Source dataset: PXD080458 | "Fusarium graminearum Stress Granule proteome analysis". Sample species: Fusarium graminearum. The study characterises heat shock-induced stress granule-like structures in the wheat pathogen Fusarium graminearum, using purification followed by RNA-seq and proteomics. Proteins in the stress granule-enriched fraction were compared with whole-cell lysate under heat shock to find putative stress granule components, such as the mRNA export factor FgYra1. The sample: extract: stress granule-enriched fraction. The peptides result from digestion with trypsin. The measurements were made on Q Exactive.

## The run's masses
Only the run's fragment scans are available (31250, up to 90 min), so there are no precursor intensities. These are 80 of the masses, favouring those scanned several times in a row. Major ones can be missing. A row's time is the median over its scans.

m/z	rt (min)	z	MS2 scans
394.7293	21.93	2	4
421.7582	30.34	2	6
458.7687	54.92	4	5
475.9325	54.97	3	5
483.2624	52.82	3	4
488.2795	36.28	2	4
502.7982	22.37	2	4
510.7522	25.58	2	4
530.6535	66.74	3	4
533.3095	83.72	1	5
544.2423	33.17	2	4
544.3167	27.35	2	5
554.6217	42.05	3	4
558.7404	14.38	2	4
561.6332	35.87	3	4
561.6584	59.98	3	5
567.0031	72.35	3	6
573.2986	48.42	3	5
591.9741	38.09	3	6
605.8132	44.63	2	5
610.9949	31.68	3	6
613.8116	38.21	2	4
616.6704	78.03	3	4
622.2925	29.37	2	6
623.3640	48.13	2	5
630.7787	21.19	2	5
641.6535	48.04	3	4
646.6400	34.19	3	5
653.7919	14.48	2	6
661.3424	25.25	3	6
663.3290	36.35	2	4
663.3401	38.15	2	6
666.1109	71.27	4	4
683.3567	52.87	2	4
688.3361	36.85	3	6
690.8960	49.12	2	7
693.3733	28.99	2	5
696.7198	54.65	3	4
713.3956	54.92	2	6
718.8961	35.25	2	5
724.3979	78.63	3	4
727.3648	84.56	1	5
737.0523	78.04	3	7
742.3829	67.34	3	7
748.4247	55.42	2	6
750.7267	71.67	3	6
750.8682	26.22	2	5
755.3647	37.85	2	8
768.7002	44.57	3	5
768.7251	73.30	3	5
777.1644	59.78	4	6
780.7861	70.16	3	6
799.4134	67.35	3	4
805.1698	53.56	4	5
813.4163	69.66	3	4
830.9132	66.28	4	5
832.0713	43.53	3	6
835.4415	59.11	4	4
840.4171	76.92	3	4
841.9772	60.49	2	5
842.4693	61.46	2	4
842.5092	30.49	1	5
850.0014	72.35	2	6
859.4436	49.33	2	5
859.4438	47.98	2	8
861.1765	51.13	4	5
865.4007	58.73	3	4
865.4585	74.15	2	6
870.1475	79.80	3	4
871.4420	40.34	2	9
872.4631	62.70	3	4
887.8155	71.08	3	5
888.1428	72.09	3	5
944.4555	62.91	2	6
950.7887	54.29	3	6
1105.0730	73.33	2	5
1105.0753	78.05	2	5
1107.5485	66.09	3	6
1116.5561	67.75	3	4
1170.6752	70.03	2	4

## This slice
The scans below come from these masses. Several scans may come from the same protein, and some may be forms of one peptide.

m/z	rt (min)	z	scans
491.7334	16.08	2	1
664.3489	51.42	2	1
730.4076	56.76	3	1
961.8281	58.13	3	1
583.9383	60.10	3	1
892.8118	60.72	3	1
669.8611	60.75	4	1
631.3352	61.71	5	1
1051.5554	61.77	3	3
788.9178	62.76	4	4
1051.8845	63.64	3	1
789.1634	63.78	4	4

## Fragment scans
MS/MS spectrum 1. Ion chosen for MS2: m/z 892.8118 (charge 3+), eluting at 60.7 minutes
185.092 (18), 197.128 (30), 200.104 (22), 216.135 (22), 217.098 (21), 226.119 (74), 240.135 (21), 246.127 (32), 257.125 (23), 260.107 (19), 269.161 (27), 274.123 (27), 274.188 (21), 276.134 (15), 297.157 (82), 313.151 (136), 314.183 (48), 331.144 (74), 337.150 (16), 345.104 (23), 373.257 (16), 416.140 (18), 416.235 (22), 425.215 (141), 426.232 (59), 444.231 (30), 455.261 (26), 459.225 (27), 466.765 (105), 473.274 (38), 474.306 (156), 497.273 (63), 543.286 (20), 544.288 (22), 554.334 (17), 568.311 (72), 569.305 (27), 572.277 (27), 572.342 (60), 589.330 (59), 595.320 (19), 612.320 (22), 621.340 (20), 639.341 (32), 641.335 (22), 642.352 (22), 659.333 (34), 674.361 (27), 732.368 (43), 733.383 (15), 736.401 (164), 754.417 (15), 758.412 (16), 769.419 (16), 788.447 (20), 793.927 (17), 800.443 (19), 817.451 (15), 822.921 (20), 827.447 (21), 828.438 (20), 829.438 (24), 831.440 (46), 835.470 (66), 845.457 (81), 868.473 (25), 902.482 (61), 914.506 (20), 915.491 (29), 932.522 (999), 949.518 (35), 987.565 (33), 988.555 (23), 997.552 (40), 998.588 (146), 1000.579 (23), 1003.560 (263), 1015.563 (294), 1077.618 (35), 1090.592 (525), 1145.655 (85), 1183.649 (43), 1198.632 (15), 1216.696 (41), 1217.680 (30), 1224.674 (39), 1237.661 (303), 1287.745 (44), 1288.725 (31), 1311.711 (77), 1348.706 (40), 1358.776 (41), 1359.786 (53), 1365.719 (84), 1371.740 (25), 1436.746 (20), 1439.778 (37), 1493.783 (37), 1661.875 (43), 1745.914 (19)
Peptide call: SKGTVVC(cam)IGLPAGAQFSAPVFDTVVR, 0.99
Identified fragments: int. PV = 197.128, int. AQ = 200.104, b2 = 216.135, int. PAG = 226.119, int. C(cam)I-CO = 246.127, int. GAQ = 257.125, int. VC(cam) = 260.107, int. C(cam)I = 274.123, y2 = 274.188, int. QF = 276.134, int. PAGA = 297.157, int. C(cam)IG = 331.144, y3 = 373.257, int. PAGAQ = 425.215, int. C(cam)IGL = 444.231, b5-H2O = 455.261, int. PVFD = 459.225, y8++ = 466.765, b5 = 473.274, y4 = 474.306, b6-H2O = 554.334, b6 = 572.342, y5 = 589.330, y12-H2O++ = 674.361, b7 = 732.368, y6 = 736.401, b16++ = 793.927, y7-H2O = 817.451, y16-NH3++ = 822.921, b8-H2O = 827.447, b8-NH3 = 828.438, y16++ = 831.440, y7 = 835.470, b8 = 845.457, b9 = 902.482, y8-H2O = 914.506, y8-NH3 = 915.491, y8 = 932.522, a10 = 987.565, b10-H2O = 997.552, y9 = 1003.560, b10 = 1015.563, y10 = 1090.592, b12 = 1183.649, y11 = 1237.661, b14 = 1311.711, y12-NH3 = 1348.706, y12 = 1365.719, y13 = 1436.746, b15 = 1439.778, y14 = 1493.783, y16 = 1661.875

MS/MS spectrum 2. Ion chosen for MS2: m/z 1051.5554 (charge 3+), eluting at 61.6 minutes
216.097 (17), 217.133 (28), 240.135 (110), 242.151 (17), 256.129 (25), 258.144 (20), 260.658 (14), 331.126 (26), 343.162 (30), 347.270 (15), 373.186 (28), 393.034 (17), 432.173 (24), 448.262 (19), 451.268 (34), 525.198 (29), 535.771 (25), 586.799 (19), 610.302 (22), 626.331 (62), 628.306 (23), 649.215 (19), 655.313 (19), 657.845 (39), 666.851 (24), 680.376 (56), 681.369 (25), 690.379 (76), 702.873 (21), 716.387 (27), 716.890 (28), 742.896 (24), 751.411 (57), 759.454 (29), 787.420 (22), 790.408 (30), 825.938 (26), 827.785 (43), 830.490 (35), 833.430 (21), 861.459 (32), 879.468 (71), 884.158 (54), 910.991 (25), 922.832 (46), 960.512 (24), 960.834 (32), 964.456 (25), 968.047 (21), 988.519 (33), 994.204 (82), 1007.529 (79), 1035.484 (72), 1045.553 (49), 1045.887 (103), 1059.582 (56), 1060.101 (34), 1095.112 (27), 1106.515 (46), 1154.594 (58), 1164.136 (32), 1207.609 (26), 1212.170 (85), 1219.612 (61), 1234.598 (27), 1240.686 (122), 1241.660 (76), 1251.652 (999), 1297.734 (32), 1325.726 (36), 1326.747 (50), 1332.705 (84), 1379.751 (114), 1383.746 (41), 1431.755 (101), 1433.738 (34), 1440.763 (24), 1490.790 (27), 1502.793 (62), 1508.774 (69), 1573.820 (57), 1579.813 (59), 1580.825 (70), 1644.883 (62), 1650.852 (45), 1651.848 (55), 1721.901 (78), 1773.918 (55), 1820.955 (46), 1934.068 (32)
Peptide call: ATTNDGLGPHAALLVAAAEKPFQQATQYIR, 0.99
Identified fragments: int. TN = 216.097, int. EK-H2O = 240.135, int. VAA = 242.151, b3-H2O = 256.129, int. EK = 258.144, int. TND = 331.126, int. DGLG = 343.162, int. PFQ = 373.186, int. TTND = 432.173, y3 = 451.268, b13++ = 610.302, y10++ = 626.331, b7-H2O = 655.313, b14-H2O++ = 657.845, b14++ = 666.851, y5 = 680.376, y11-H2O++ = 681.369, y11++ = 690.379, b15++ = 716.387, b15++ iso1 = 716.890, b16-H2O++ = 742.896, y6 = 751.411, b17++ = 787.420, y13++ = 790.408, y14++ = 825.938, y15++ = 861.459, y7 = 879.468, y16++ = 910.991, y27+++ = 960.512, b10 = 964.456, y8 = 1007.529, b11 = 1035.484, prec-H2O+++ = 1045.553, prec-NH3+++ = 1045.887, y19++ = 1059.582, y20++ = 1095.112, b12 = 1106.515, y9 = 1154.594, y22++ = 1212.170, b13 = 1219.612, y23++ = 1240.686, y10 = 1251.652, y25++ = 1325.726, b14 = 1332.705, y11 = 1379.751, b15 = 1431.755, y28++ = 1490.790, b16 = 1502.793, y12 = 1508.774, b17 = 1573.820, y13 = 1579.813, y13 iso1 = 1580.825, b18 = 1644.883, y14 = 1650.852, y14 iso1 = 1651.848, y15 = 1721.901, b19 = 1773.918, y16 = 1820.955, y17 = 1934.068

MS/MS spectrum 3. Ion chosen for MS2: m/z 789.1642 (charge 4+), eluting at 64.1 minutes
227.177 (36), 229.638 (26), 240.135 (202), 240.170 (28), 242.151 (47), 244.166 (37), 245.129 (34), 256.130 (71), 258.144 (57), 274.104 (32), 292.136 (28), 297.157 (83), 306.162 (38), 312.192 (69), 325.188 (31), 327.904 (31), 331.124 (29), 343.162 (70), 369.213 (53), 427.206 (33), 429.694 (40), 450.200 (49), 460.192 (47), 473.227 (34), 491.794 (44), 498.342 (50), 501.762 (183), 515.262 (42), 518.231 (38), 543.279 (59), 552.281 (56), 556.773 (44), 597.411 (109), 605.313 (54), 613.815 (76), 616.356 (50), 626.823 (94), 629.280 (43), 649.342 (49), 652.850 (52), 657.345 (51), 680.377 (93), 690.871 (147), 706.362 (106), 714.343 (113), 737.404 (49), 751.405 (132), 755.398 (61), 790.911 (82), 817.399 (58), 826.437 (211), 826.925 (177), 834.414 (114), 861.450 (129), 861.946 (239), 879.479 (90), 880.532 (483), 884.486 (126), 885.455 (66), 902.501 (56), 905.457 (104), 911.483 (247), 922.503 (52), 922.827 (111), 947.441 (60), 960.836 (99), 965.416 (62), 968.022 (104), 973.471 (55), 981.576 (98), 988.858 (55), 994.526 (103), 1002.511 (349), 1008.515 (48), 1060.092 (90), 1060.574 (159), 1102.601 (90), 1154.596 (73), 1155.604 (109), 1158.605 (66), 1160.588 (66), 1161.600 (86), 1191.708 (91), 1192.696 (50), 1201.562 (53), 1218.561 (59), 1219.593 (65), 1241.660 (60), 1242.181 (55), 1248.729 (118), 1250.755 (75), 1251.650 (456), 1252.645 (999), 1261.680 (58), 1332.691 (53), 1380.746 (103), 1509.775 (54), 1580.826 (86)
Against scan 2, the neutral mass is about 0.98 Da heavier. Recurring here: that scan's b13, b14, y5, y6 and y7. Shifted by that mass, divided by the ion's charge: that scan's y8 to 1008.515, y10 to 1252.645, y10++ to 626.823, y11 to 1380.746, y11++ to 690.871.
Peptide call: ATTNDGLGPHAALLVAAAEKPFQ(deam)QATQYIR, 0.95
Identified fragments: int. VAA = 242.151, b3-H2O = 256.130, int. GLGP = 325.188, int. TND = 331.124, int. DGLG = 343.162, y10++ = 626.823, y5 = 680.377, y11++ = 690.871, y6 = 751.405, y12++ = 755.398, y13++ = 790.911, y14++ = 826.437, y7-H2O = 861.450, y15++ = 861.946, y7 = 879.479, y25+++ = 884.486, y16++ = 911.483, y26+++ = 922.827, y27+++ = 960.836, y17++ = 968.022, y28+++ = 994.526, y8 = 1008.515, y19++ = 1060.092, y21-NH3++ = 1155.604, b13 = 1219.593, y10 = 1252.645, b14 = 1332.691, y11 = 1380.746, y12 = 1509.775, y13 = 1580.826

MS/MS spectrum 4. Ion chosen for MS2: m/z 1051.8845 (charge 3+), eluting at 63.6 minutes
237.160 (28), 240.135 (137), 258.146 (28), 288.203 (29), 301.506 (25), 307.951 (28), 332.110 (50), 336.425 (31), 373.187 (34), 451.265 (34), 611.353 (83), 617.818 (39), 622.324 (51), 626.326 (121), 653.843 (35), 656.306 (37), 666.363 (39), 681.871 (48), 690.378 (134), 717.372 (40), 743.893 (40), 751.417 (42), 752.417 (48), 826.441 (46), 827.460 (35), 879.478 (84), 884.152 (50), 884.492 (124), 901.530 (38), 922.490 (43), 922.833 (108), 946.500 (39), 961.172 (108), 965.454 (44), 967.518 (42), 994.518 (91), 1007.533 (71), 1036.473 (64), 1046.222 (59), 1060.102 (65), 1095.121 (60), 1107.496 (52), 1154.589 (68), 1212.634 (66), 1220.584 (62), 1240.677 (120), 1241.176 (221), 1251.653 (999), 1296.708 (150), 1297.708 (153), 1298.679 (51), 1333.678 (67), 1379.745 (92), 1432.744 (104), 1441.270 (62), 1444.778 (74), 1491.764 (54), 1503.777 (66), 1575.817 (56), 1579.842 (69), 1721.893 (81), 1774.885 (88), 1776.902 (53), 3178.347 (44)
Peptide call: ATTN(deam)DGLGPHAALLVAAAEKPFQQATQYIR, 0.40; or something unlisted, 0.60
Identified fragments: int. EK-H2O = 240.135, int. EK = 258.146, y2 = 288.203, int. TN(deam)D = 332.110, int. PFQ = 373.187, y3 = 451.265, y10-NH3++ = 617.818, y10++ = 626.326, y11-NH3++ = 681.871, y11++ = 690.378, b16-NH3++ = 743.893, y6 = 751.417, y7 = 879.478, y17++ = 967.518, y28+++ = 994.518, y8 = 1007.533, b11 = 1036.473, prec-NH3+++ = 1046.222, y20++ = 1095.121, b12 = 1107.496, y9 = 1154.589, b13 = 1220.584, y23++ = 1240.677, y23++ iso1 = 1241.176, y10 = 1251.653, b14 = 1333.678, y11 = 1379.745, b15 = 1432.744, y12-NH3 = 1491.764, b16 = 1503.777, y13 = 1579.842, y15 = 1721.893, b19 = 1774.885

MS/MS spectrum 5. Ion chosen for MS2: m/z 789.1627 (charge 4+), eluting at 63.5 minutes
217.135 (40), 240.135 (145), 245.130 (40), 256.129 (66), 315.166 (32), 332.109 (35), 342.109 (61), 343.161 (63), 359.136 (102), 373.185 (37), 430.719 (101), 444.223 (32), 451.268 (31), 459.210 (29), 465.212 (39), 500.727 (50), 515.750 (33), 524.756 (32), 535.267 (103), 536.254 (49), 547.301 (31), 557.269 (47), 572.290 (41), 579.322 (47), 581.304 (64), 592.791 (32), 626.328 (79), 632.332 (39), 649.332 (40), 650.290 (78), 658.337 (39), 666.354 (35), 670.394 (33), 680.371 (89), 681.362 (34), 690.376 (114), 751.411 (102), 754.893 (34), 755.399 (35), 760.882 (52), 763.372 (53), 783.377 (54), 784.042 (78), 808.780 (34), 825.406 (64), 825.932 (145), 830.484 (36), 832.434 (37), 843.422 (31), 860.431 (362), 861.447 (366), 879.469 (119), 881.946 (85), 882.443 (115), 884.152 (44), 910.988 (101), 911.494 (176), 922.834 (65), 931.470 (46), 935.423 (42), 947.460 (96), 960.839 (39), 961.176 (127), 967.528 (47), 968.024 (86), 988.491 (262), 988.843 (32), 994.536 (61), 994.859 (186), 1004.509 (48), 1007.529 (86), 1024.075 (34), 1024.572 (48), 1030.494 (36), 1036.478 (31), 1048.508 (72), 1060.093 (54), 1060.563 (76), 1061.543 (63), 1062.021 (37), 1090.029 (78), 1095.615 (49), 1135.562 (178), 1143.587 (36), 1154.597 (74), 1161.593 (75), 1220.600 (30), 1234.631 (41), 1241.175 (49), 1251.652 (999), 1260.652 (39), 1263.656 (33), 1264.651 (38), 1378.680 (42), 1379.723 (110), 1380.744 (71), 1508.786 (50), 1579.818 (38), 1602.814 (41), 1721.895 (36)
The same precursor as scan 3. A modification may sit on another residue here, which would move the fragments between the two sites. The peaks in common include that scan's y5, y6, y7, y27+++ and y28+++.
Peptide call: ATTN(deam)DGLGPHAALLVAAAEKPFQQATQYIR, 0.55; or something unlisted, 0.45
Identified fragments: b3-H2O = 256.129, int. TN(deam)D = 332.109, int. DGLG = 343.161, int. PFQ = 373.185, y3 = 451.268, y4 = 579.322, y10++ = 626.328, b14-H2O++ = 658.337, y5 = 680.371, y11-H2O++ = 681.362, y11++ = 690.376, y6 = 751.411, y12++ = 754.893, y12++ iso1 = 755.399, y14++ = 825.932, y15++ = 861.447, y7 = 879.469, y25+++ = 884.152, y16++ = 910.988, y16++ iso1 = 911.494, y27+++ = 960.839, y27+++ iso1 = 961.176, y17++ = 967.528, y17++ iso1 = 968.024, y28+++ = 994.536, y8 = 1007.529, y18++ = 1024.075, y18++ iso1 = 1024.572, b11 = 1036.478, y9 = 1154.597, b13 = 1220.600, y10-NH3 = 1234.631, y10 = 1251.652, y12 = 1508.786, y13 = 1579.818, y15 = 1721.895

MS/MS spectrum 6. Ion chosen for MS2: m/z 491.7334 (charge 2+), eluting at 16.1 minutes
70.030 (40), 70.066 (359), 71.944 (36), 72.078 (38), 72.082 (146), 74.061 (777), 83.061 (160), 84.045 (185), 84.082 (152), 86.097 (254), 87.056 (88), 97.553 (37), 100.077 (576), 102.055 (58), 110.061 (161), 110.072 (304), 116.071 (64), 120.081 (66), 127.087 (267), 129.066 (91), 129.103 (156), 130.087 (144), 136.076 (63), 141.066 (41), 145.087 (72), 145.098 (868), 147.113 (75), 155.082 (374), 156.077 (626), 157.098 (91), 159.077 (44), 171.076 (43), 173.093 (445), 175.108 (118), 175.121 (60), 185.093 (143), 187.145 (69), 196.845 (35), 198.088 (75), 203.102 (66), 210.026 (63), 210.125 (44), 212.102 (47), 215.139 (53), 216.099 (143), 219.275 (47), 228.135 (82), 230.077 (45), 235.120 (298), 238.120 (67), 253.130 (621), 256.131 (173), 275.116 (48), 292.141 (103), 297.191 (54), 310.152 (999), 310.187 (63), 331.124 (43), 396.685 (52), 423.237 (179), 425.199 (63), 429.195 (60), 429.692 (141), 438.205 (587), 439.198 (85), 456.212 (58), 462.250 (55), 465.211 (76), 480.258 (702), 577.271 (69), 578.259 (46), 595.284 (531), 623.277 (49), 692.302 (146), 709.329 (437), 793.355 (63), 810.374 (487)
Peptide call: ATTNDGLGPH, 0.99
Identified fragments: P immonium = 70.066, T immonium = 74.061, L/I immonium = 86.097, N immonium = 87.056, H immonium = 110.072, a2 = 145.098, b2-H2O = 155.082, y1 = 156.077, b2 = 173.093, int. TT-CO = 175.108, int. TT-H2O = 185.093, int. TN-H2O = 198.088, int. TT = 203.102, int. TN = 216.099, int. GLG = 228.135, int. ND = 230.077, y2-H2O = 235.120, y2 = 253.130, b3-H2O = 256.131, y3-H2O = 292.141, y3 = 310.152, int. TND = 331.124, y8-H2O++ = 396.685, y4 = 423.237, y9++ = 456.212, y5 = 480.258, y6-H2O = 577.271, y6 = 595.284, y7-NH3 = 692.302, y7 = 709.329, y8-NH3 = 793.355, y8 = 810.374

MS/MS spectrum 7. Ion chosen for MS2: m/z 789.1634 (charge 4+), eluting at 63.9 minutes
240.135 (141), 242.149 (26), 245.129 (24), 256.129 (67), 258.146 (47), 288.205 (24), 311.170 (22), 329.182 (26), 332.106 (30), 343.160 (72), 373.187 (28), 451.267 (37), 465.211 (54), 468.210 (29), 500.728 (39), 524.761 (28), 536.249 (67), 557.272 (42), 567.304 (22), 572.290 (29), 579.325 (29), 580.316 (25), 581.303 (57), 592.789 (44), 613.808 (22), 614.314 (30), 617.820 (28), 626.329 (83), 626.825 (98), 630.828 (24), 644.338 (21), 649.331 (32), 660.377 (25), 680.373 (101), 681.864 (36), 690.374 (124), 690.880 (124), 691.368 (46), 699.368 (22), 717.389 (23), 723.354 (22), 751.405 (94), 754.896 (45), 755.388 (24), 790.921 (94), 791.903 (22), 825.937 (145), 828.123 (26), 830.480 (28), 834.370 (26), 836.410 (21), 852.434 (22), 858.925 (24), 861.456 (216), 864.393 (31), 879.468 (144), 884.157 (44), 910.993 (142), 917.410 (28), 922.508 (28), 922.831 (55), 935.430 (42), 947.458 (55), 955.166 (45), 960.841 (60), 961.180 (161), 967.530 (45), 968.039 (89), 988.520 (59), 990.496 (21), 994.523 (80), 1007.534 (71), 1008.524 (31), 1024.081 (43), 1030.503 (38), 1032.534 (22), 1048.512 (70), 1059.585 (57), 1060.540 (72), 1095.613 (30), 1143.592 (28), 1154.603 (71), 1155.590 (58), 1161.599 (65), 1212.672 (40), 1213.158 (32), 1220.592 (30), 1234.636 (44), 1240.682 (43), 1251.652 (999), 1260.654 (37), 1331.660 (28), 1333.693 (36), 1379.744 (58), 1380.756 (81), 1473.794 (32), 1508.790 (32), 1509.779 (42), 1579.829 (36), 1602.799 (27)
Same precursor as scan 3 and at about the same time. A modification may sit on another residue here, which would move the fragments between the two sites. Shared peaks include scan 3's y5, y6, y7, y27+++ and y28+++.
Peptide call: ATTN(deam)DGLGPHAALLVAAAEKPFQQATQYIR, 0.90
Identified fragments: int. EK-H2O = 240.135, int. VAA = 242.149, int. PF = 245.129, b3-H2O = 256.129, int. EK = 258.146, y2 = 288.205, int. AEK-H2O = 311.170, int. AEK = 329.182, int. DGLG = 343.160, int. PFQ = 373.187, y3 = 451.267, y4 = 579.325, y10-NH3++ = 617.820, y10++ = 626.329, y5 = 680.373, y11-NH3++ = 681.864, y11++ = 690.374, y11++ iso1 = 690.880, y6 = 751.405, y12++ = 754.896, y14++ = 825.937, y15++ = 861.456, y7 = 879.468, y25+++ = 884.157, y16++ = 910.993, y26+++ = 922.508, y27+++ = 960.841, y27+++ iso1 = 961.180, y17++ = 967.530, y17++ iso1 = 968.039, y8-NH3 = 990.496, y28+++ = 994.523, y8 = 1007.534, y18++ = 1024.081, y19++ = 1059.585, y9 = 1154.603, b13 = 1220.592, y10-NH3 = 1234.636, y23++ = 1240.682, y10 = 1251.652, b14 = 1333.693, y11 = 1379.744, y11 iso1 = 1380.756, y12 = 1508.790, y13 = 1579.829

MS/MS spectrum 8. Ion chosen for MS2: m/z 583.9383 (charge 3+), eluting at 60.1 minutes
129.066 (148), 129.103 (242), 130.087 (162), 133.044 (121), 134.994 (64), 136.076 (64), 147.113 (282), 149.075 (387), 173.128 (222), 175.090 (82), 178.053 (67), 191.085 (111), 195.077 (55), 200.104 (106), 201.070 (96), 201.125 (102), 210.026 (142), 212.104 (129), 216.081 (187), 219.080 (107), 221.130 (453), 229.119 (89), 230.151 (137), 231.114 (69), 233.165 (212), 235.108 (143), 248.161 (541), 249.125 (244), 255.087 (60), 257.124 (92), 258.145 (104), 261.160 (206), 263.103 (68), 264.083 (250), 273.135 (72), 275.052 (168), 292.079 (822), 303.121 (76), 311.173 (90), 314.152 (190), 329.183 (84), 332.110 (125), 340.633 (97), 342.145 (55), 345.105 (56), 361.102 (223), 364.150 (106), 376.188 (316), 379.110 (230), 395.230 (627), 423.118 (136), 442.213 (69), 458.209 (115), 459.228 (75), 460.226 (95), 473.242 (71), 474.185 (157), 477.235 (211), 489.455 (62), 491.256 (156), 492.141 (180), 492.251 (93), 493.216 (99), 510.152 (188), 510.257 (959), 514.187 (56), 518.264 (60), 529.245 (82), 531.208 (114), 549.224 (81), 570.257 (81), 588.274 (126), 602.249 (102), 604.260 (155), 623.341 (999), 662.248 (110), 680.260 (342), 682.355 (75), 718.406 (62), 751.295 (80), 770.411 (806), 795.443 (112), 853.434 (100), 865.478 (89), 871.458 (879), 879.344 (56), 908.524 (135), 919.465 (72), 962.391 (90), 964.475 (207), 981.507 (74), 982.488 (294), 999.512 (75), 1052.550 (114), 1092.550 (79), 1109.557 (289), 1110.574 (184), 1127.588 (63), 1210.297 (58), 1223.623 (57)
Peptide call: MC(cam)MSLGAQTFIDFTK, 0.99
Identified fragments: int. GA = 129.066, y1-H2O = 129.103, y1-NH3 = 130.087, C(cam) immonium = 133.044, y1 = 147.113, int. SL-CO = 173.128, int. MS-CO = 191.085, int. AQ = 200.104, int. MS-H2O = 201.070, int. SL = 201.125, int. MS = 219.080, int. TF-CO = 221.130, int. ID = 229.119, y2-H2O = 230.151, int. TF-H2O = 231.114, int. FI-CO = 233.165, int. DF-CO = 235.108, y2 = 248.161, int. TF = 249.125, int. GAQ = 257.124, int. SLG = 258.145, int. FI = 261.160, int. DF = 263.103, a2 = 264.083, b2 = 292.079, int. SLGA = 329.183, int. C(cam)MS-H2O = 361.102, int. DFT = 364.150, int. FID = 376.188, int. C(cam)MS = 379.110, y3 = 395.230, b3 = 423.118, int. TFID = 477.235, y8-H2O++ = 491.256, b4-H2O = 492.141, y4-H2O = 492.251, b4 = 510.152, y4 = 510.257, y5 = 623.341, b6-H2O = 662.248, b6 = 680.260, b7 = 751.295, y6 = 770.411, y7 = 871.458, b9-H2O = 962.391, y8-H2O = 981.507, y8-NH3 = 982.488, y8 = 999.512, y9-H2O = 1052.550, y10-H2O = 1109.557, y11-NH3 = 1223.623

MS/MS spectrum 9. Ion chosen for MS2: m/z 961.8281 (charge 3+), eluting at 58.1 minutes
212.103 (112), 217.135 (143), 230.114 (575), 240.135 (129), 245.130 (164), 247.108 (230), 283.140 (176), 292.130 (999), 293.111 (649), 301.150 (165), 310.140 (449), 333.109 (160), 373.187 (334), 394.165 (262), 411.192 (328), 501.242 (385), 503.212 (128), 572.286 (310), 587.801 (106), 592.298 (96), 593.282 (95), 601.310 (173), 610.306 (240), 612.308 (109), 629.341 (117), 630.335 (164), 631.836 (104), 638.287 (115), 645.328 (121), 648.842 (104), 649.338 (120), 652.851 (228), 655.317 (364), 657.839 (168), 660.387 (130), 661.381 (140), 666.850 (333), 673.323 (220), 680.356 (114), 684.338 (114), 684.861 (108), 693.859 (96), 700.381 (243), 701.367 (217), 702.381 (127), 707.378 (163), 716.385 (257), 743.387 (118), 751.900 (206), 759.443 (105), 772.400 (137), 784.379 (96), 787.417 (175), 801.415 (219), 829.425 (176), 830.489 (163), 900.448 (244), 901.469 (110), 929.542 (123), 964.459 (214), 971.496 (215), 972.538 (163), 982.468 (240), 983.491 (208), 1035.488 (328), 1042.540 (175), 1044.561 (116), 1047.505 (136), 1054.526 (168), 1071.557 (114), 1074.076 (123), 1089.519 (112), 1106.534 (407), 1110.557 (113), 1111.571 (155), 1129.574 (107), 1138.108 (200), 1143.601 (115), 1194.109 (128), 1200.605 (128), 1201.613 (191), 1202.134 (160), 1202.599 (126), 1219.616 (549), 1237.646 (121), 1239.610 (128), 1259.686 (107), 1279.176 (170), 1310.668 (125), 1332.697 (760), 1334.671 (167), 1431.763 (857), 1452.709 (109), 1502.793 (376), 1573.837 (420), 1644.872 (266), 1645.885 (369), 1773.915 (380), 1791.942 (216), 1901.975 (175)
Relative to scan 2, the neutral mass is about 269.18 Da lighter. Shared peaks include scan 2's b14++, b15, b15++, b16, b17, b17++, b18 and b19. Shifted by that mass: that scan's y5 to 411.192 (y3 here), y10 to 982.468 (y8 here), y11 to 1110.557 (y9 here), y12 to 1239.610 (y10 here), y15 to 1452.709 (y13 here).
Peptide call: ATTNDGLGPHAALLVAAAEKPFQQATQY, 0.99
Identified fragments: int. TQ-H2O = 212.103, int. PF-CO = 217.135, int. TQ = 230.114, int. PF = 245.130, int. QAT-H2O = 283.140, y2-H2O = 292.130, y2-NH3 = 293.111, int. QAT = 301.150, y2 = 310.140, int. PFQ = 373.187, y3-NH3 = 394.165, y3 = 411.192, b5 = 503.212, int. PFQQA = 572.286, b13-H2O++ = 601.310, b13++ = 610.306, b7-H2O = 655.317, b14-H2O++ = 657.839, b14++ = 666.850, b7 = 673.323, b15-H2O++ = 707.378, b15++ = 716.385, b16-NH3++ = 743.387, b16++ = 751.900, b17++ = 787.417, b10 = 964.459, y8 = 982.468, b11 = 1035.488, b12 = 1106.534, y9 = 1110.557, b24++ = 1201.613, b13-NH3 = 1202.599, b13 = 1219.616, y10 = 1239.610, b26-NH3++ = 1279.176, b14 = 1332.697, b15 = 1431.763, y13 = 1452.709, b16 = 1502.793, b17 = 1573.837, b18 = 1644.872, b18 iso1 = 1645.885, b19 = 1773.915, b20 = 1901.975

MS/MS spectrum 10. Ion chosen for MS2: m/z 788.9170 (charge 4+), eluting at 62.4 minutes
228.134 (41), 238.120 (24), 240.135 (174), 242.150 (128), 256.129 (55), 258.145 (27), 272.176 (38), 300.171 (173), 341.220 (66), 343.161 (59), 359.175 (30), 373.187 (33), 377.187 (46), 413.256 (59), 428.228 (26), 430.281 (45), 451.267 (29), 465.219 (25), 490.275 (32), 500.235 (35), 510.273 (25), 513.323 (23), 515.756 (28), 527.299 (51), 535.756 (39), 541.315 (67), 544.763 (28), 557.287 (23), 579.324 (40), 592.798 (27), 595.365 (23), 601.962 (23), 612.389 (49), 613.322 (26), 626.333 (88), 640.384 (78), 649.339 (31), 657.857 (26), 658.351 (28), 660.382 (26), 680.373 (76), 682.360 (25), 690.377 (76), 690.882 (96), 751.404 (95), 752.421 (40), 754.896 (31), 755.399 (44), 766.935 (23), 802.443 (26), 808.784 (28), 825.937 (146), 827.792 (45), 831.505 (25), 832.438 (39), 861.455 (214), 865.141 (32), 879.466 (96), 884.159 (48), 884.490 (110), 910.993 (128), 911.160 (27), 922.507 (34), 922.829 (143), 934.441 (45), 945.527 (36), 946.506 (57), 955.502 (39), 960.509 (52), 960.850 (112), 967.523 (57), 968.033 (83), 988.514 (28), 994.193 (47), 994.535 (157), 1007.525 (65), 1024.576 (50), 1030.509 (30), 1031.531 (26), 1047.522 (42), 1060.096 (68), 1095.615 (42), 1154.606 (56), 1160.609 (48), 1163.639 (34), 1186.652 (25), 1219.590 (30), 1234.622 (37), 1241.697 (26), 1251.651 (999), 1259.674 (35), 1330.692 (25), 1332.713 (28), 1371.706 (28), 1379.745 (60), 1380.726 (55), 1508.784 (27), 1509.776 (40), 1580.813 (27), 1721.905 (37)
Same neutral mass as scan 2, at another charge. Recurring here: that scan's y11, y11++, y12, y14++, y15, y15++, y16++ and y27+++.
Peptide call: ATTNDGLGPHAALLVAAAEKPFQQATQYIR, 0.99
Identified fragments: int. GLG = 228.134, int. EK-H2O = 240.135, int. VAA = 242.150, b3-H2O = 256.129, int. EK = 258.145, int. DGLG = 343.161, int. PFQ = 373.187, y3 = 451.267, int. PHAAL = 490.275, b12-H2O++ = 544.763, y4 = 579.324, y10++ = 626.333, y5 = 680.373, y11++ = 690.377, y11++ iso1 = 690.882, y6 = 751.404, y12++ = 754.896, y12++ iso1 = 755.399, y14++ = 825.937, y15++ = 861.455, y24+++ = 865.141, y7 = 879.466, y25+++ = 884.159, y25+++ iso1 = 884.490, y16++ = 910.993, y26+++ = 922.507, y27+++ = 960.509, y27+++ iso1 = 960.850, y17++ = 967.523, y17++ iso1 = 968.033, y28+++ = 994.193, y28+++ iso1 = 994.535, y8 = 1007.525, y9 = 1154.606, y21++ = 1163.639, b13 = 1219.590, y10-NH3 = 1234.622, y10 = 1251.651, b14 = 1332.713, y11 = 1379.745, y12 = 1508.784, y12 iso1 = 1509.776, y15 = 1721.905

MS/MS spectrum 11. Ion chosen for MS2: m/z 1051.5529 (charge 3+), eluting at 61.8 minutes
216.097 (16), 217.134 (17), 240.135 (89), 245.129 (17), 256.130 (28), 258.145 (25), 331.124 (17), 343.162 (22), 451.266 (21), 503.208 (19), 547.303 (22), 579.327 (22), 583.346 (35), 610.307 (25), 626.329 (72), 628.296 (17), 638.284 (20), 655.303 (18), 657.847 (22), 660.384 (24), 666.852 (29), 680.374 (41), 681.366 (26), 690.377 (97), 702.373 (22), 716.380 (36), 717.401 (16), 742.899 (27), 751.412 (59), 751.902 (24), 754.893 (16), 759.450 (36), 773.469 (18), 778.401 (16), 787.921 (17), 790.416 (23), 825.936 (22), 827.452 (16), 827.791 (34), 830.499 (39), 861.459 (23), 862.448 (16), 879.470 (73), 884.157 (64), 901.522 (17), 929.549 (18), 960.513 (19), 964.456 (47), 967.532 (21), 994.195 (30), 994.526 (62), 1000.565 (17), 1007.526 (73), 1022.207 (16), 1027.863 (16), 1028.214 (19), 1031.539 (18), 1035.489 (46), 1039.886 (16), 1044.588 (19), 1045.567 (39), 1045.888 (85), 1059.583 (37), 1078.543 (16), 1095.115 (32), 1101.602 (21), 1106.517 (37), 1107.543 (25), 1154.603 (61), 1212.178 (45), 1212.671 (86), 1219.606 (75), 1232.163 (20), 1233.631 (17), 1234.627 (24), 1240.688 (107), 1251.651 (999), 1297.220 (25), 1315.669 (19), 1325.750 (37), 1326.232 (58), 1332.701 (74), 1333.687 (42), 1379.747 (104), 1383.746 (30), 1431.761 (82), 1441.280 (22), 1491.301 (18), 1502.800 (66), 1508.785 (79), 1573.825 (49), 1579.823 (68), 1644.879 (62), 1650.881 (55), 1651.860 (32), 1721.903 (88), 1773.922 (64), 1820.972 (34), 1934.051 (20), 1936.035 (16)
Same neutral mass as scan 10, at another charge. The peaks in common include scan 10's y12, y12++, y14++, y15, y15++, y17++, y27+++ and y28+++.
Peptide call: ATTNDGLGPHAALLVAAAEKPFQQATQYIR, 0.99
Identified fragments: int. TN = 216.097, int. PF-CO = 217.134, int. EK-H2O = 240.135, int. PF = 245.129, b3-H2O = 256.130, int. EK = 258.145, int. TND = 331.124, int. DGLG = 343.162, y3 = 451.266, b5 = 503.208, y4 = 579.327, b13++ = 610.307, y10++ = 626.329, b7-H2O = 655.303, b14-H2O++ = 657.847, b14++ = 666.852, y5 = 680.374, y11-H2O++ = 681.366, y11++ = 690.377, b15++ = 716.380, b16-H2O++ = 742.899, y6 = 751.412, b16++ = 751.902, y12++ = 754.893, y13++ = 790.416, y14++ = 825.936, y15++ = 861.459, y7-NH3 = 862.448, y7 = 879.470, y27+++ = 960.513, b10 = 964.456, y17++ = 967.532, y28+++ = 994.195, y28+++ iso1 = 994.526, y8 = 1007.526, b11 = 1035.489, prec-H2O+++ = 1045.567, prec-NH3+++ = 1045.888, y19++ = 1059.583, y20++ = 1095.115, b12 = 1106.517, y9 = 1154.603, y22++ = 1212.178, y22++ iso1 = 1212.671, b13 = 1219.606, y23-NH3++ = 1232.163, y10-H2O = 1233.631, y10-NH3 = 1234.627, y23++ = 1240.688, y10 = 1251.651, y24++ = 1297.220, b14-NH3 = 1315.669, y25++ = 1325.750, b14 = 1332.701, y11 = 1379.747, b15 = 1431.761, b16 = 1502.800, y12 = 1508.785, b17 = 1573.825, y13 = 1579.823, b18 = 1644.879, y14 = 1650.881, y15 = 1721.903, b19 = 1773.922, y16 = 1820.972, y17 = 1934.051

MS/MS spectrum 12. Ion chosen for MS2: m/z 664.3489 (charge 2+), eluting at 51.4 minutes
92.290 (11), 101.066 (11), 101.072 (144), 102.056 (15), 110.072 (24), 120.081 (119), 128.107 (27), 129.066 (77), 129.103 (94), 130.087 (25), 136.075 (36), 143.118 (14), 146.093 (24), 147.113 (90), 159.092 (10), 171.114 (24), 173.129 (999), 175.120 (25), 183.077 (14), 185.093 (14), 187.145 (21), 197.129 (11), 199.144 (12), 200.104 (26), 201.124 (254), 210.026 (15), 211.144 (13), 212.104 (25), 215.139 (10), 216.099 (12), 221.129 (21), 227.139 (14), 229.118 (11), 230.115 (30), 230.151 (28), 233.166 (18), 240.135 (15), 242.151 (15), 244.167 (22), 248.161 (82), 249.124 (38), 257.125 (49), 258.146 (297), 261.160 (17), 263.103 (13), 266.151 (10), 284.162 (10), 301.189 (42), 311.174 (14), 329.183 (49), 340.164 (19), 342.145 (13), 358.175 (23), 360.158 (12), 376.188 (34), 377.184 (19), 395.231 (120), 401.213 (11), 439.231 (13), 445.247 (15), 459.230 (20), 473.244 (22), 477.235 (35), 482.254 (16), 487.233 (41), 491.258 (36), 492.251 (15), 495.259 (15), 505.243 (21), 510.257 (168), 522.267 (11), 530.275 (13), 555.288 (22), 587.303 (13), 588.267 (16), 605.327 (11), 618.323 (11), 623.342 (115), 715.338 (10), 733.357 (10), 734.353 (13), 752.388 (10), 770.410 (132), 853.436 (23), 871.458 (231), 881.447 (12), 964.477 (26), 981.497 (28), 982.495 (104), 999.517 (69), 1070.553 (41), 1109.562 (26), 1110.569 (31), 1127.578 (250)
Against scan 8, the neutral mass is about 422.11 Da lighter. Shared peaks include scan 8's y1, y2, y3, y4, y5, y6, y7 and y8. Moved by the same mass: scan 8's b6 to 258.146 (b3 here), b7 to 329.183 (b4 here).
Peptide call: SLGAQTFIDFTK, 0.99
Identified fragments: Q immonium = 101.072, F immonium = 120.081, int. GA = 129.066, y1-H2O = 129.103, y1-NH3 = 130.087, int. LG-CO = 143.118, y1 = 147.113, int. LG = 171.114, a2 = 173.129, int. AQ = 200.104, b2 = 201.124, int. QT-H2O = 212.104, int. TF-CO = 221.129, int. ID = 229.118, int. QT = 230.115, a3 = 230.151, int. FI-CO = 233.166, b3-H2O = 240.135, int. LGA = 242.151, y2 = 248.161, int. TF = 249.124, int. GAQ = 257.125, b3 = 258.146, int. FI = 261.160, int. DF = 263.103, a4 = 301.189, b4-H2O = 311.174, b4 = 329.183, int. GAQT = 358.175, int. FID = 376.188, int. QTF = 377.184, y3 = 395.231, b5-H2O = 439.231, int. TFID = 477.235, y8-H2O++ = 491.258, y4-H2O = 492.251, y4 = 510.257, y10-H2O++ = 555.288, y5-H2O = 605.327, y5 = 623.342, y6 = 770.410, y7 = 871.458, y8-NH3 = 982.495, y8 = 999.517, y9 = 1070.553, y10-H2O = 1109.562, y10-H2O iso1 = 1110.569, y10 = 1127.578

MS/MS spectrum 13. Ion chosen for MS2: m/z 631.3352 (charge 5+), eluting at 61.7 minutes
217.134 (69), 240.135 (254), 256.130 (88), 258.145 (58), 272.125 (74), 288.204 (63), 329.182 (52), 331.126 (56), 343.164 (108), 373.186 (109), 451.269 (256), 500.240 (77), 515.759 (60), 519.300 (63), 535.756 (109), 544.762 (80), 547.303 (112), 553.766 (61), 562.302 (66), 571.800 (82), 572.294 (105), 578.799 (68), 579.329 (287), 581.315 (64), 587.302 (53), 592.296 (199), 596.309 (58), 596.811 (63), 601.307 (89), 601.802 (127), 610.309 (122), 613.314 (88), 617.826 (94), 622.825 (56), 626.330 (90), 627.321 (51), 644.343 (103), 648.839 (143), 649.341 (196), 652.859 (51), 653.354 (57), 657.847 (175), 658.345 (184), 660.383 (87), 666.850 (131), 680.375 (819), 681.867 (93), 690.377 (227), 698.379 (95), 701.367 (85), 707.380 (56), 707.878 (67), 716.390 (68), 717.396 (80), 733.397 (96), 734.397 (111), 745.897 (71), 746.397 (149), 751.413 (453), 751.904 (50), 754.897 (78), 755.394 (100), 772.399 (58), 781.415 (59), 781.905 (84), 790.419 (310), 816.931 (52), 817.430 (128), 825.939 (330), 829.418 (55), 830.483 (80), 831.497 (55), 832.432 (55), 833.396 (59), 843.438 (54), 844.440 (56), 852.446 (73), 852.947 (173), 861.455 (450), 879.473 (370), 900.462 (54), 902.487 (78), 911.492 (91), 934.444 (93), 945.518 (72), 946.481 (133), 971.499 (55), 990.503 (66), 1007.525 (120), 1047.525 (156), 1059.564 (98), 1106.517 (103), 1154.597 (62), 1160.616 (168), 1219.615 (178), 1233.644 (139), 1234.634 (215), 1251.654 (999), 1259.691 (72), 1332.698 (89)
The same neutral mass as scan 10, in a different charge state. Shared peaks include that scan's y8, y9, y10, y10++, y11++, y12++, y14++ and y15++.
Peptide call: ATTNDGLGPHAALLVAAAEKPFQQATQYIR, 0.99
Identified fragments: int. EK-H2O = 240.135, b3-H2O = 256.130, int. EK = 258.145, int. AAE = 272.125, y2 = 288.204, int. AEK = 329.182, int. TND = 331.126, int. DGLG = 343.164, int. PFQ = 373.186, y3 = 451.269, b12-H2O++ = 544.762, b12++ = 553.766, y4-NH3 = 562.302, y4 = 579.329, b13-H2O++ = 601.307, b13-NH3++ = 601.802, b13++ = 610.309, y10++ = 626.330, b14-H2O++ = 657.847, b14-NH3++ = 658.345, b14++ = 666.850, y5 = 680.375, y11-NH3++ = 681.867, y11++ = 690.377, b15-H2O++ = 707.380, b15-NH3++ = 707.878, b15++ = 716.390, y6-H2O = 733.397, y12-H2O++ = 745.897, y6 = 751.413, b16++ = 751.904, y12++ = 754.897, y12++ iso1 = 755.394, y13-H2O++ = 781.415, y13-NH3++ = 781.905, y13++ = 790.419, y14-H2O++ = 816.931, y14-NH3++ = 817.430, y14++ = 825.939, y15-H2O++ = 852.446, y15-NH3++ = 852.947, y15++ = 861.455, y7 = 879.473, y8-NH3 = 990.503, y8 = 1007.525, b12 = 1106.517, y9 = 1154.597, b13 = 1219.615, y10-H2O = 1233.644, y10-NH3 = 1234.634, y10 = 1251.654, b14 = 1332.698

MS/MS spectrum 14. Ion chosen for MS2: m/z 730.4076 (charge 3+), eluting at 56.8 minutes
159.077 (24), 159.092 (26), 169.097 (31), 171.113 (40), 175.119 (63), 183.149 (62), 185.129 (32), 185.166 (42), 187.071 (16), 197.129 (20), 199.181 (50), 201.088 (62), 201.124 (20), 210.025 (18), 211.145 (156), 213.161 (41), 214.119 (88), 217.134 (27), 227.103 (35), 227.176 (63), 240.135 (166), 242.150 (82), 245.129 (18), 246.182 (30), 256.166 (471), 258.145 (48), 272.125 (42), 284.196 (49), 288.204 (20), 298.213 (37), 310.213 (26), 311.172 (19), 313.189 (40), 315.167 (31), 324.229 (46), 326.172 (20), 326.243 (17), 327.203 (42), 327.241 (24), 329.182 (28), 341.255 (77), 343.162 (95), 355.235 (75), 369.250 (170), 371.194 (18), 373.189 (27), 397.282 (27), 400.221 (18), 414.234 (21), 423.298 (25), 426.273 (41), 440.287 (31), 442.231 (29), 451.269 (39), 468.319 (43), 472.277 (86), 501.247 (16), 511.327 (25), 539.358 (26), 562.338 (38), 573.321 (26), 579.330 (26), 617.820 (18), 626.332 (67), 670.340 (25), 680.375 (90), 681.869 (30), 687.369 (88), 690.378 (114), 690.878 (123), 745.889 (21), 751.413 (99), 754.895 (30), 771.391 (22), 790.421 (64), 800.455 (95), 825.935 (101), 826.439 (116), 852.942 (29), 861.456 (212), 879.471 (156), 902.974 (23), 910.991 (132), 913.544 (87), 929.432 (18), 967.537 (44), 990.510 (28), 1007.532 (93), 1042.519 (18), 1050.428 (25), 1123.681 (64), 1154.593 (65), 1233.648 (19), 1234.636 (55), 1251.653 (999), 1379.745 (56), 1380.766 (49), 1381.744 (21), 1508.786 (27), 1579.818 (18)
Against scan 11, the neutral mass is about 963.44 Da lighter. Shared peaks include that scan's y11++, y12, y12++, y13, y13++, y14++, y15++ and y17++. Moved by the same mass: that scan's b13 to 256.166 (b3 here), b15 to 468.319 (b5 here), b16 to 539.358 (b6 here).
Peptide call: AALLVAAAEKPFQQATQYIR, 0.99
Identified fragments: int. VA = 171.113, y1 = 175.119, int. AL = 185.129, int. LV-CO = 185.166, int. LL-CO = 199.181, int. AE = 201.088, int. LV = 213.161, int. AAA = 214.119, int. PF-CO = 217.134, int. LL = 227.176, int. EK-H2O = 240.135, int. VAA = 242.150, int. PF = 245.129, b3 = 256.166, int. EK = 258.145, int. AAE = 272.125, int. LVA = 284.196, y2 = 288.204, int. ALL = 298.213, int. AEK-H2O = 311.172, int. VAAA = 313.189, int. LLV = 326.243, int. AEK = 329.182, a4 = 341.255, int. AAAE = 343.162, int. LVAA = 355.235, b4 = 369.250, int. PFQ = 373.189, int. ALLV = 397.282, int. AAEK = 400.221, y3 = 451.269, b5 = 468.319, int. PFQQ = 501.247, b6 = 539.358, y4 = 579.330, y10-NH3++ = 617.820, y10++ = 626.332, y5 = 680.375, y11-NH3++ = 681.869, y11++ = 690.378, y11++ iso1 = 690.878, y12-H2O++ = 745.889, y6 = 751.413, y12++ = 754.895, y13++ = 790.421, y14++ = 825.935, y14++ iso1 = 826.439, y15-NH3++ = 852.942, y15++ = 861.456, y7 = 879.471, y16++ = 910.991, y17++ = 967.537, y8-NH3 = 990.510, y8 = 1007.532, y9 = 1154.593, y10-H2O = 1233.648, y10-NH3 = 1234.636, y10 = 1251.653, y11 = 1379.745, y12 = 1508.786, y13 = 1579.818

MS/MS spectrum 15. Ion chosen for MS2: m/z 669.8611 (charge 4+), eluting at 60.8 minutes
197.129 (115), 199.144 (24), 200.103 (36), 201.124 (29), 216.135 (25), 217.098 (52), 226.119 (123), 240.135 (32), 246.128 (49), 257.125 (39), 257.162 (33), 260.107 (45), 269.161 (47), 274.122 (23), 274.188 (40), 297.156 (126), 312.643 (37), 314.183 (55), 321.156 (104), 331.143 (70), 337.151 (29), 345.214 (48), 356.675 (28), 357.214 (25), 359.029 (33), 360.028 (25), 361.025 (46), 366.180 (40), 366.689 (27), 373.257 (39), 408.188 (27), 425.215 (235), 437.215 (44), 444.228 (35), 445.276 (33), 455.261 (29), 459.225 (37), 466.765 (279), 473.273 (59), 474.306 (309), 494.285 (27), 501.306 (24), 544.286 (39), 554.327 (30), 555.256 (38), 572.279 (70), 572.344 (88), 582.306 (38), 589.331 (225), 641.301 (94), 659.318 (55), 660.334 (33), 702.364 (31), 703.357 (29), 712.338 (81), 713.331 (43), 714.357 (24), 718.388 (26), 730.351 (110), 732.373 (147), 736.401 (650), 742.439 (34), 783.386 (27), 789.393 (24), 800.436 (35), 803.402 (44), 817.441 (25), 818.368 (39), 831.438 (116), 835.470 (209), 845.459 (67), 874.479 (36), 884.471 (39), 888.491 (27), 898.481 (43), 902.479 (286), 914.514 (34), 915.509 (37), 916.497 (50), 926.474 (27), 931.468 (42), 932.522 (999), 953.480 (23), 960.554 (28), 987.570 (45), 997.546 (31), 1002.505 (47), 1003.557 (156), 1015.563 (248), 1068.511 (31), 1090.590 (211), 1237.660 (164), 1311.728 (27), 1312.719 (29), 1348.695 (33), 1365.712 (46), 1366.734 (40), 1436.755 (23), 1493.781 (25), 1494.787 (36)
Same neutral mass as scan 1, in a different charge state and at about the same time. Recurring here: scan 1's y8++, y9, y10, y11, y12, y13, y14 and y16++.
Peptide call: SKGTVVC(cam)IGLPAGAQFSAPVFDTVVR, 0.99
Identified fragments: int. PV = 197.129, int. VV = 199.144, int. AQ = 200.103, int. TV = 201.124, b2 = 216.135, int. PAG = 226.119, int. C(cam)I-CO = 246.128, int. GAQ = 257.125, y2-NH3 = 257.162, int. VC(cam) = 260.107, int. C(cam)I = 274.122, y2 = 274.188, int. PAGA = 297.156, int. C(cam)IG = 331.143, int. GTVV = 357.214, b7++ = 366.689, y3 = 373.257, int. PAGAQ = 425.215, int. C(cam)IGL = 444.228, a5 = 445.276, b5-H2O = 455.261, int. PVFD = 459.225, y8++ = 466.765, b5 = 473.273, y4 = 474.306, b6-H2O = 554.327, b6 = 572.344, y5 = 589.331, b7-H2O = 714.357, y6-H2O = 718.388, b7 = 732.373, y6 = 736.401, y16++ = 831.438, y7 = 835.470, b8 = 845.459, a9 = 874.479, b9-H2O = 884.471, b9 = 902.479, y8-H2O = 914.514, y8-H2O iso1 = 915.509, y18++ = 916.497, y8 = 932.522, a10 = 987.570, b10-H2O = 997.546, y9 = 1003.557, b10 = 1015.563, y10 = 1090.590, y11 = 1237.660, y12-NH3 = 1348.695, y12 = 1365.712, y13 = 1436.755, y14 = 1493.781, y14 iso1 = 1494.787

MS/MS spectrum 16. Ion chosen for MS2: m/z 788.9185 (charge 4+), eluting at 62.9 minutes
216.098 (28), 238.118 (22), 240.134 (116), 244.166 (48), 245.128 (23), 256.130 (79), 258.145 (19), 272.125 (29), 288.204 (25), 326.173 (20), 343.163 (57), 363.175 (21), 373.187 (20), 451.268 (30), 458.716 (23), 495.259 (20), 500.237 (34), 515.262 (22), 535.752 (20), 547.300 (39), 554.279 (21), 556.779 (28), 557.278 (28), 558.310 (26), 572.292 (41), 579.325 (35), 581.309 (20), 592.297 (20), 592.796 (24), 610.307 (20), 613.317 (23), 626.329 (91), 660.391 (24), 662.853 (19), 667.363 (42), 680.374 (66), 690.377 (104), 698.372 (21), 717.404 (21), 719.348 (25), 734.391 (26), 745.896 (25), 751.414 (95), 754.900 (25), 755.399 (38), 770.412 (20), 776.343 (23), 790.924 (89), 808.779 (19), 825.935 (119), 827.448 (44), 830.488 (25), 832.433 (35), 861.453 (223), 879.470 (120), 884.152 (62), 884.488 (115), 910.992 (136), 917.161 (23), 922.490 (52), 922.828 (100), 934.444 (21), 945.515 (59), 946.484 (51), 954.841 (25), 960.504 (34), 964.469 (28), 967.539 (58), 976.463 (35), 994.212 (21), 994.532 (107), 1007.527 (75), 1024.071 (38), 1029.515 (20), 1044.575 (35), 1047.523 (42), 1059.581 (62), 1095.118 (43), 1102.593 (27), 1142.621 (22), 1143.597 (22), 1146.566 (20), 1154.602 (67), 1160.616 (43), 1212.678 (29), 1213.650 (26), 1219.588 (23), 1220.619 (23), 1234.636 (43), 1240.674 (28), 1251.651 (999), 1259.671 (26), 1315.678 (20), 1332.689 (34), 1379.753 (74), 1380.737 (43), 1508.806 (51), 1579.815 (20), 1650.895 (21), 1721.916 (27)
Same neutral mass as scan 2, in a different charge state. The peaks in common include scan 2's y14++, y15, y15++, y16++, y19++, y20++, y23++ and y27+++.
Peptide call: ATTNDGLGPHAALLVAAAEKPFQQATQYIR, 0.99
Identified fragments: int. TN = 216.098, int. EK-H2O = 240.134, int. PF = 245.128, b3-H2O = 256.130, int. EK = 258.145, int. AAE = 272.125, y2 = 288.204, int. DGLG = 343.163, int. GPHA = 363.175, int. PFQ = 373.187, y3 = 451.268, y8-H2O++ = 495.259, y4 = 579.325, b13++ = 610.307, y10++ = 626.329, y5 = 680.374, y11++ = 690.377, y6-NH3 = 734.391, y12-H2O++ = 745.896, y6 = 751.414, y12++ = 754.900, y12++ iso1 = 755.399, y14++ = 825.935, y23+++ = 827.448, y15++ = 861.453, y7 = 879.470, y25+++ = 884.152, y25+++ iso1 = 884.488, y16++ = 910.992, y26+++ = 922.490, y26+++ iso1 = 922.828, y27+++ = 960.504, y17++ = 967.539, y28+++ = 994.212, y8 = 1007.527, y18++ = 1024.071, y19++ = 1059.581, y20++ = 1095.118, y9 = 1154.602, b13 = 1219.588, y10-NH3 = 1234.636, y23++ = 1240.674, y10 = 1251.651, b14-NH3 = 1315.678, b14 = 1332.689, y11 = 1379.753, y12 = 1508.806, y13 = 1579.815, y15 = 1721.916

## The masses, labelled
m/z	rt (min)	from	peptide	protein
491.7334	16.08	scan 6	ATTNDGLGPH	alcohol dehydrogenase (A0A2H3HJW1)
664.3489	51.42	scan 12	SLGAQTFIDFTK	alcohol dehydrogenase (A0A2H3HJW1)
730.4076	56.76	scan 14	AALLVAAAEKPFQQATQYIR	alcohol dehydrogenase (A0A2H3HJW1)
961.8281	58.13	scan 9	ATTNDGLGPHAALLVAAAEKPFQQATQY	alcohol dehydrogenase (A0A2H3HJW1)
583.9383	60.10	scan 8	MC(cam)MSLGAQTFIDFTK	alcohol dehydrogenase (A0A2H3HJW1)
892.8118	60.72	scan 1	SKGTVVC(cam)IGLPAGAQFSAPVFDTVVR	alcohol dehydrogenase (A0A2H3HJW1)
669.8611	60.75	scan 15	SKGTVVC(cam)IGLPAGAQFSAPVFDTVVR	alcohol dehydrogenase (A0A2H3HJW1)
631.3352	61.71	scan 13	ATTNDGLGPHAALLVAAAEKPFQQATQYIR	alcohol dehydrogenase (A0A2H3HJW1)
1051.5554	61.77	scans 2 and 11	ATTNDGLGPHAALLVAAAEKPFQQATQYIR	alcohol dehydrogenase (A0A2H3HJW1)
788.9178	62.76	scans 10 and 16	ATTNDGLGPHAALLVAAAEKPFQQATQYIR	alcohol dehydrogenase (A0A2H3HJW1)
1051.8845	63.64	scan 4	ATTN(deam)DGLGPHAALLVAAAEKPFQQATQYIR (only a guess)	alcohol dehydrogenase (A0A2H3HJW1), if the peptide is right
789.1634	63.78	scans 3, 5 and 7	ATTNDGLGPHAALLVAAAEKPFQ(deam)QATQYIR	alcohol dehydrogenase (A0A2H3HJW1)

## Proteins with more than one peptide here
- Scans 1, 2, 3, 6, 7, 8, 9, 10, 11, 12, 13, 14, 15 and 16: 7 peptides of alcohol dehydrogenase (FUG_LOCUS474722, A0A2H3HJW1, Gibberella zeae). These scans cover residues 213-227 and 237-292 of its 353 residues. Scans 4 and 5 may belong here too.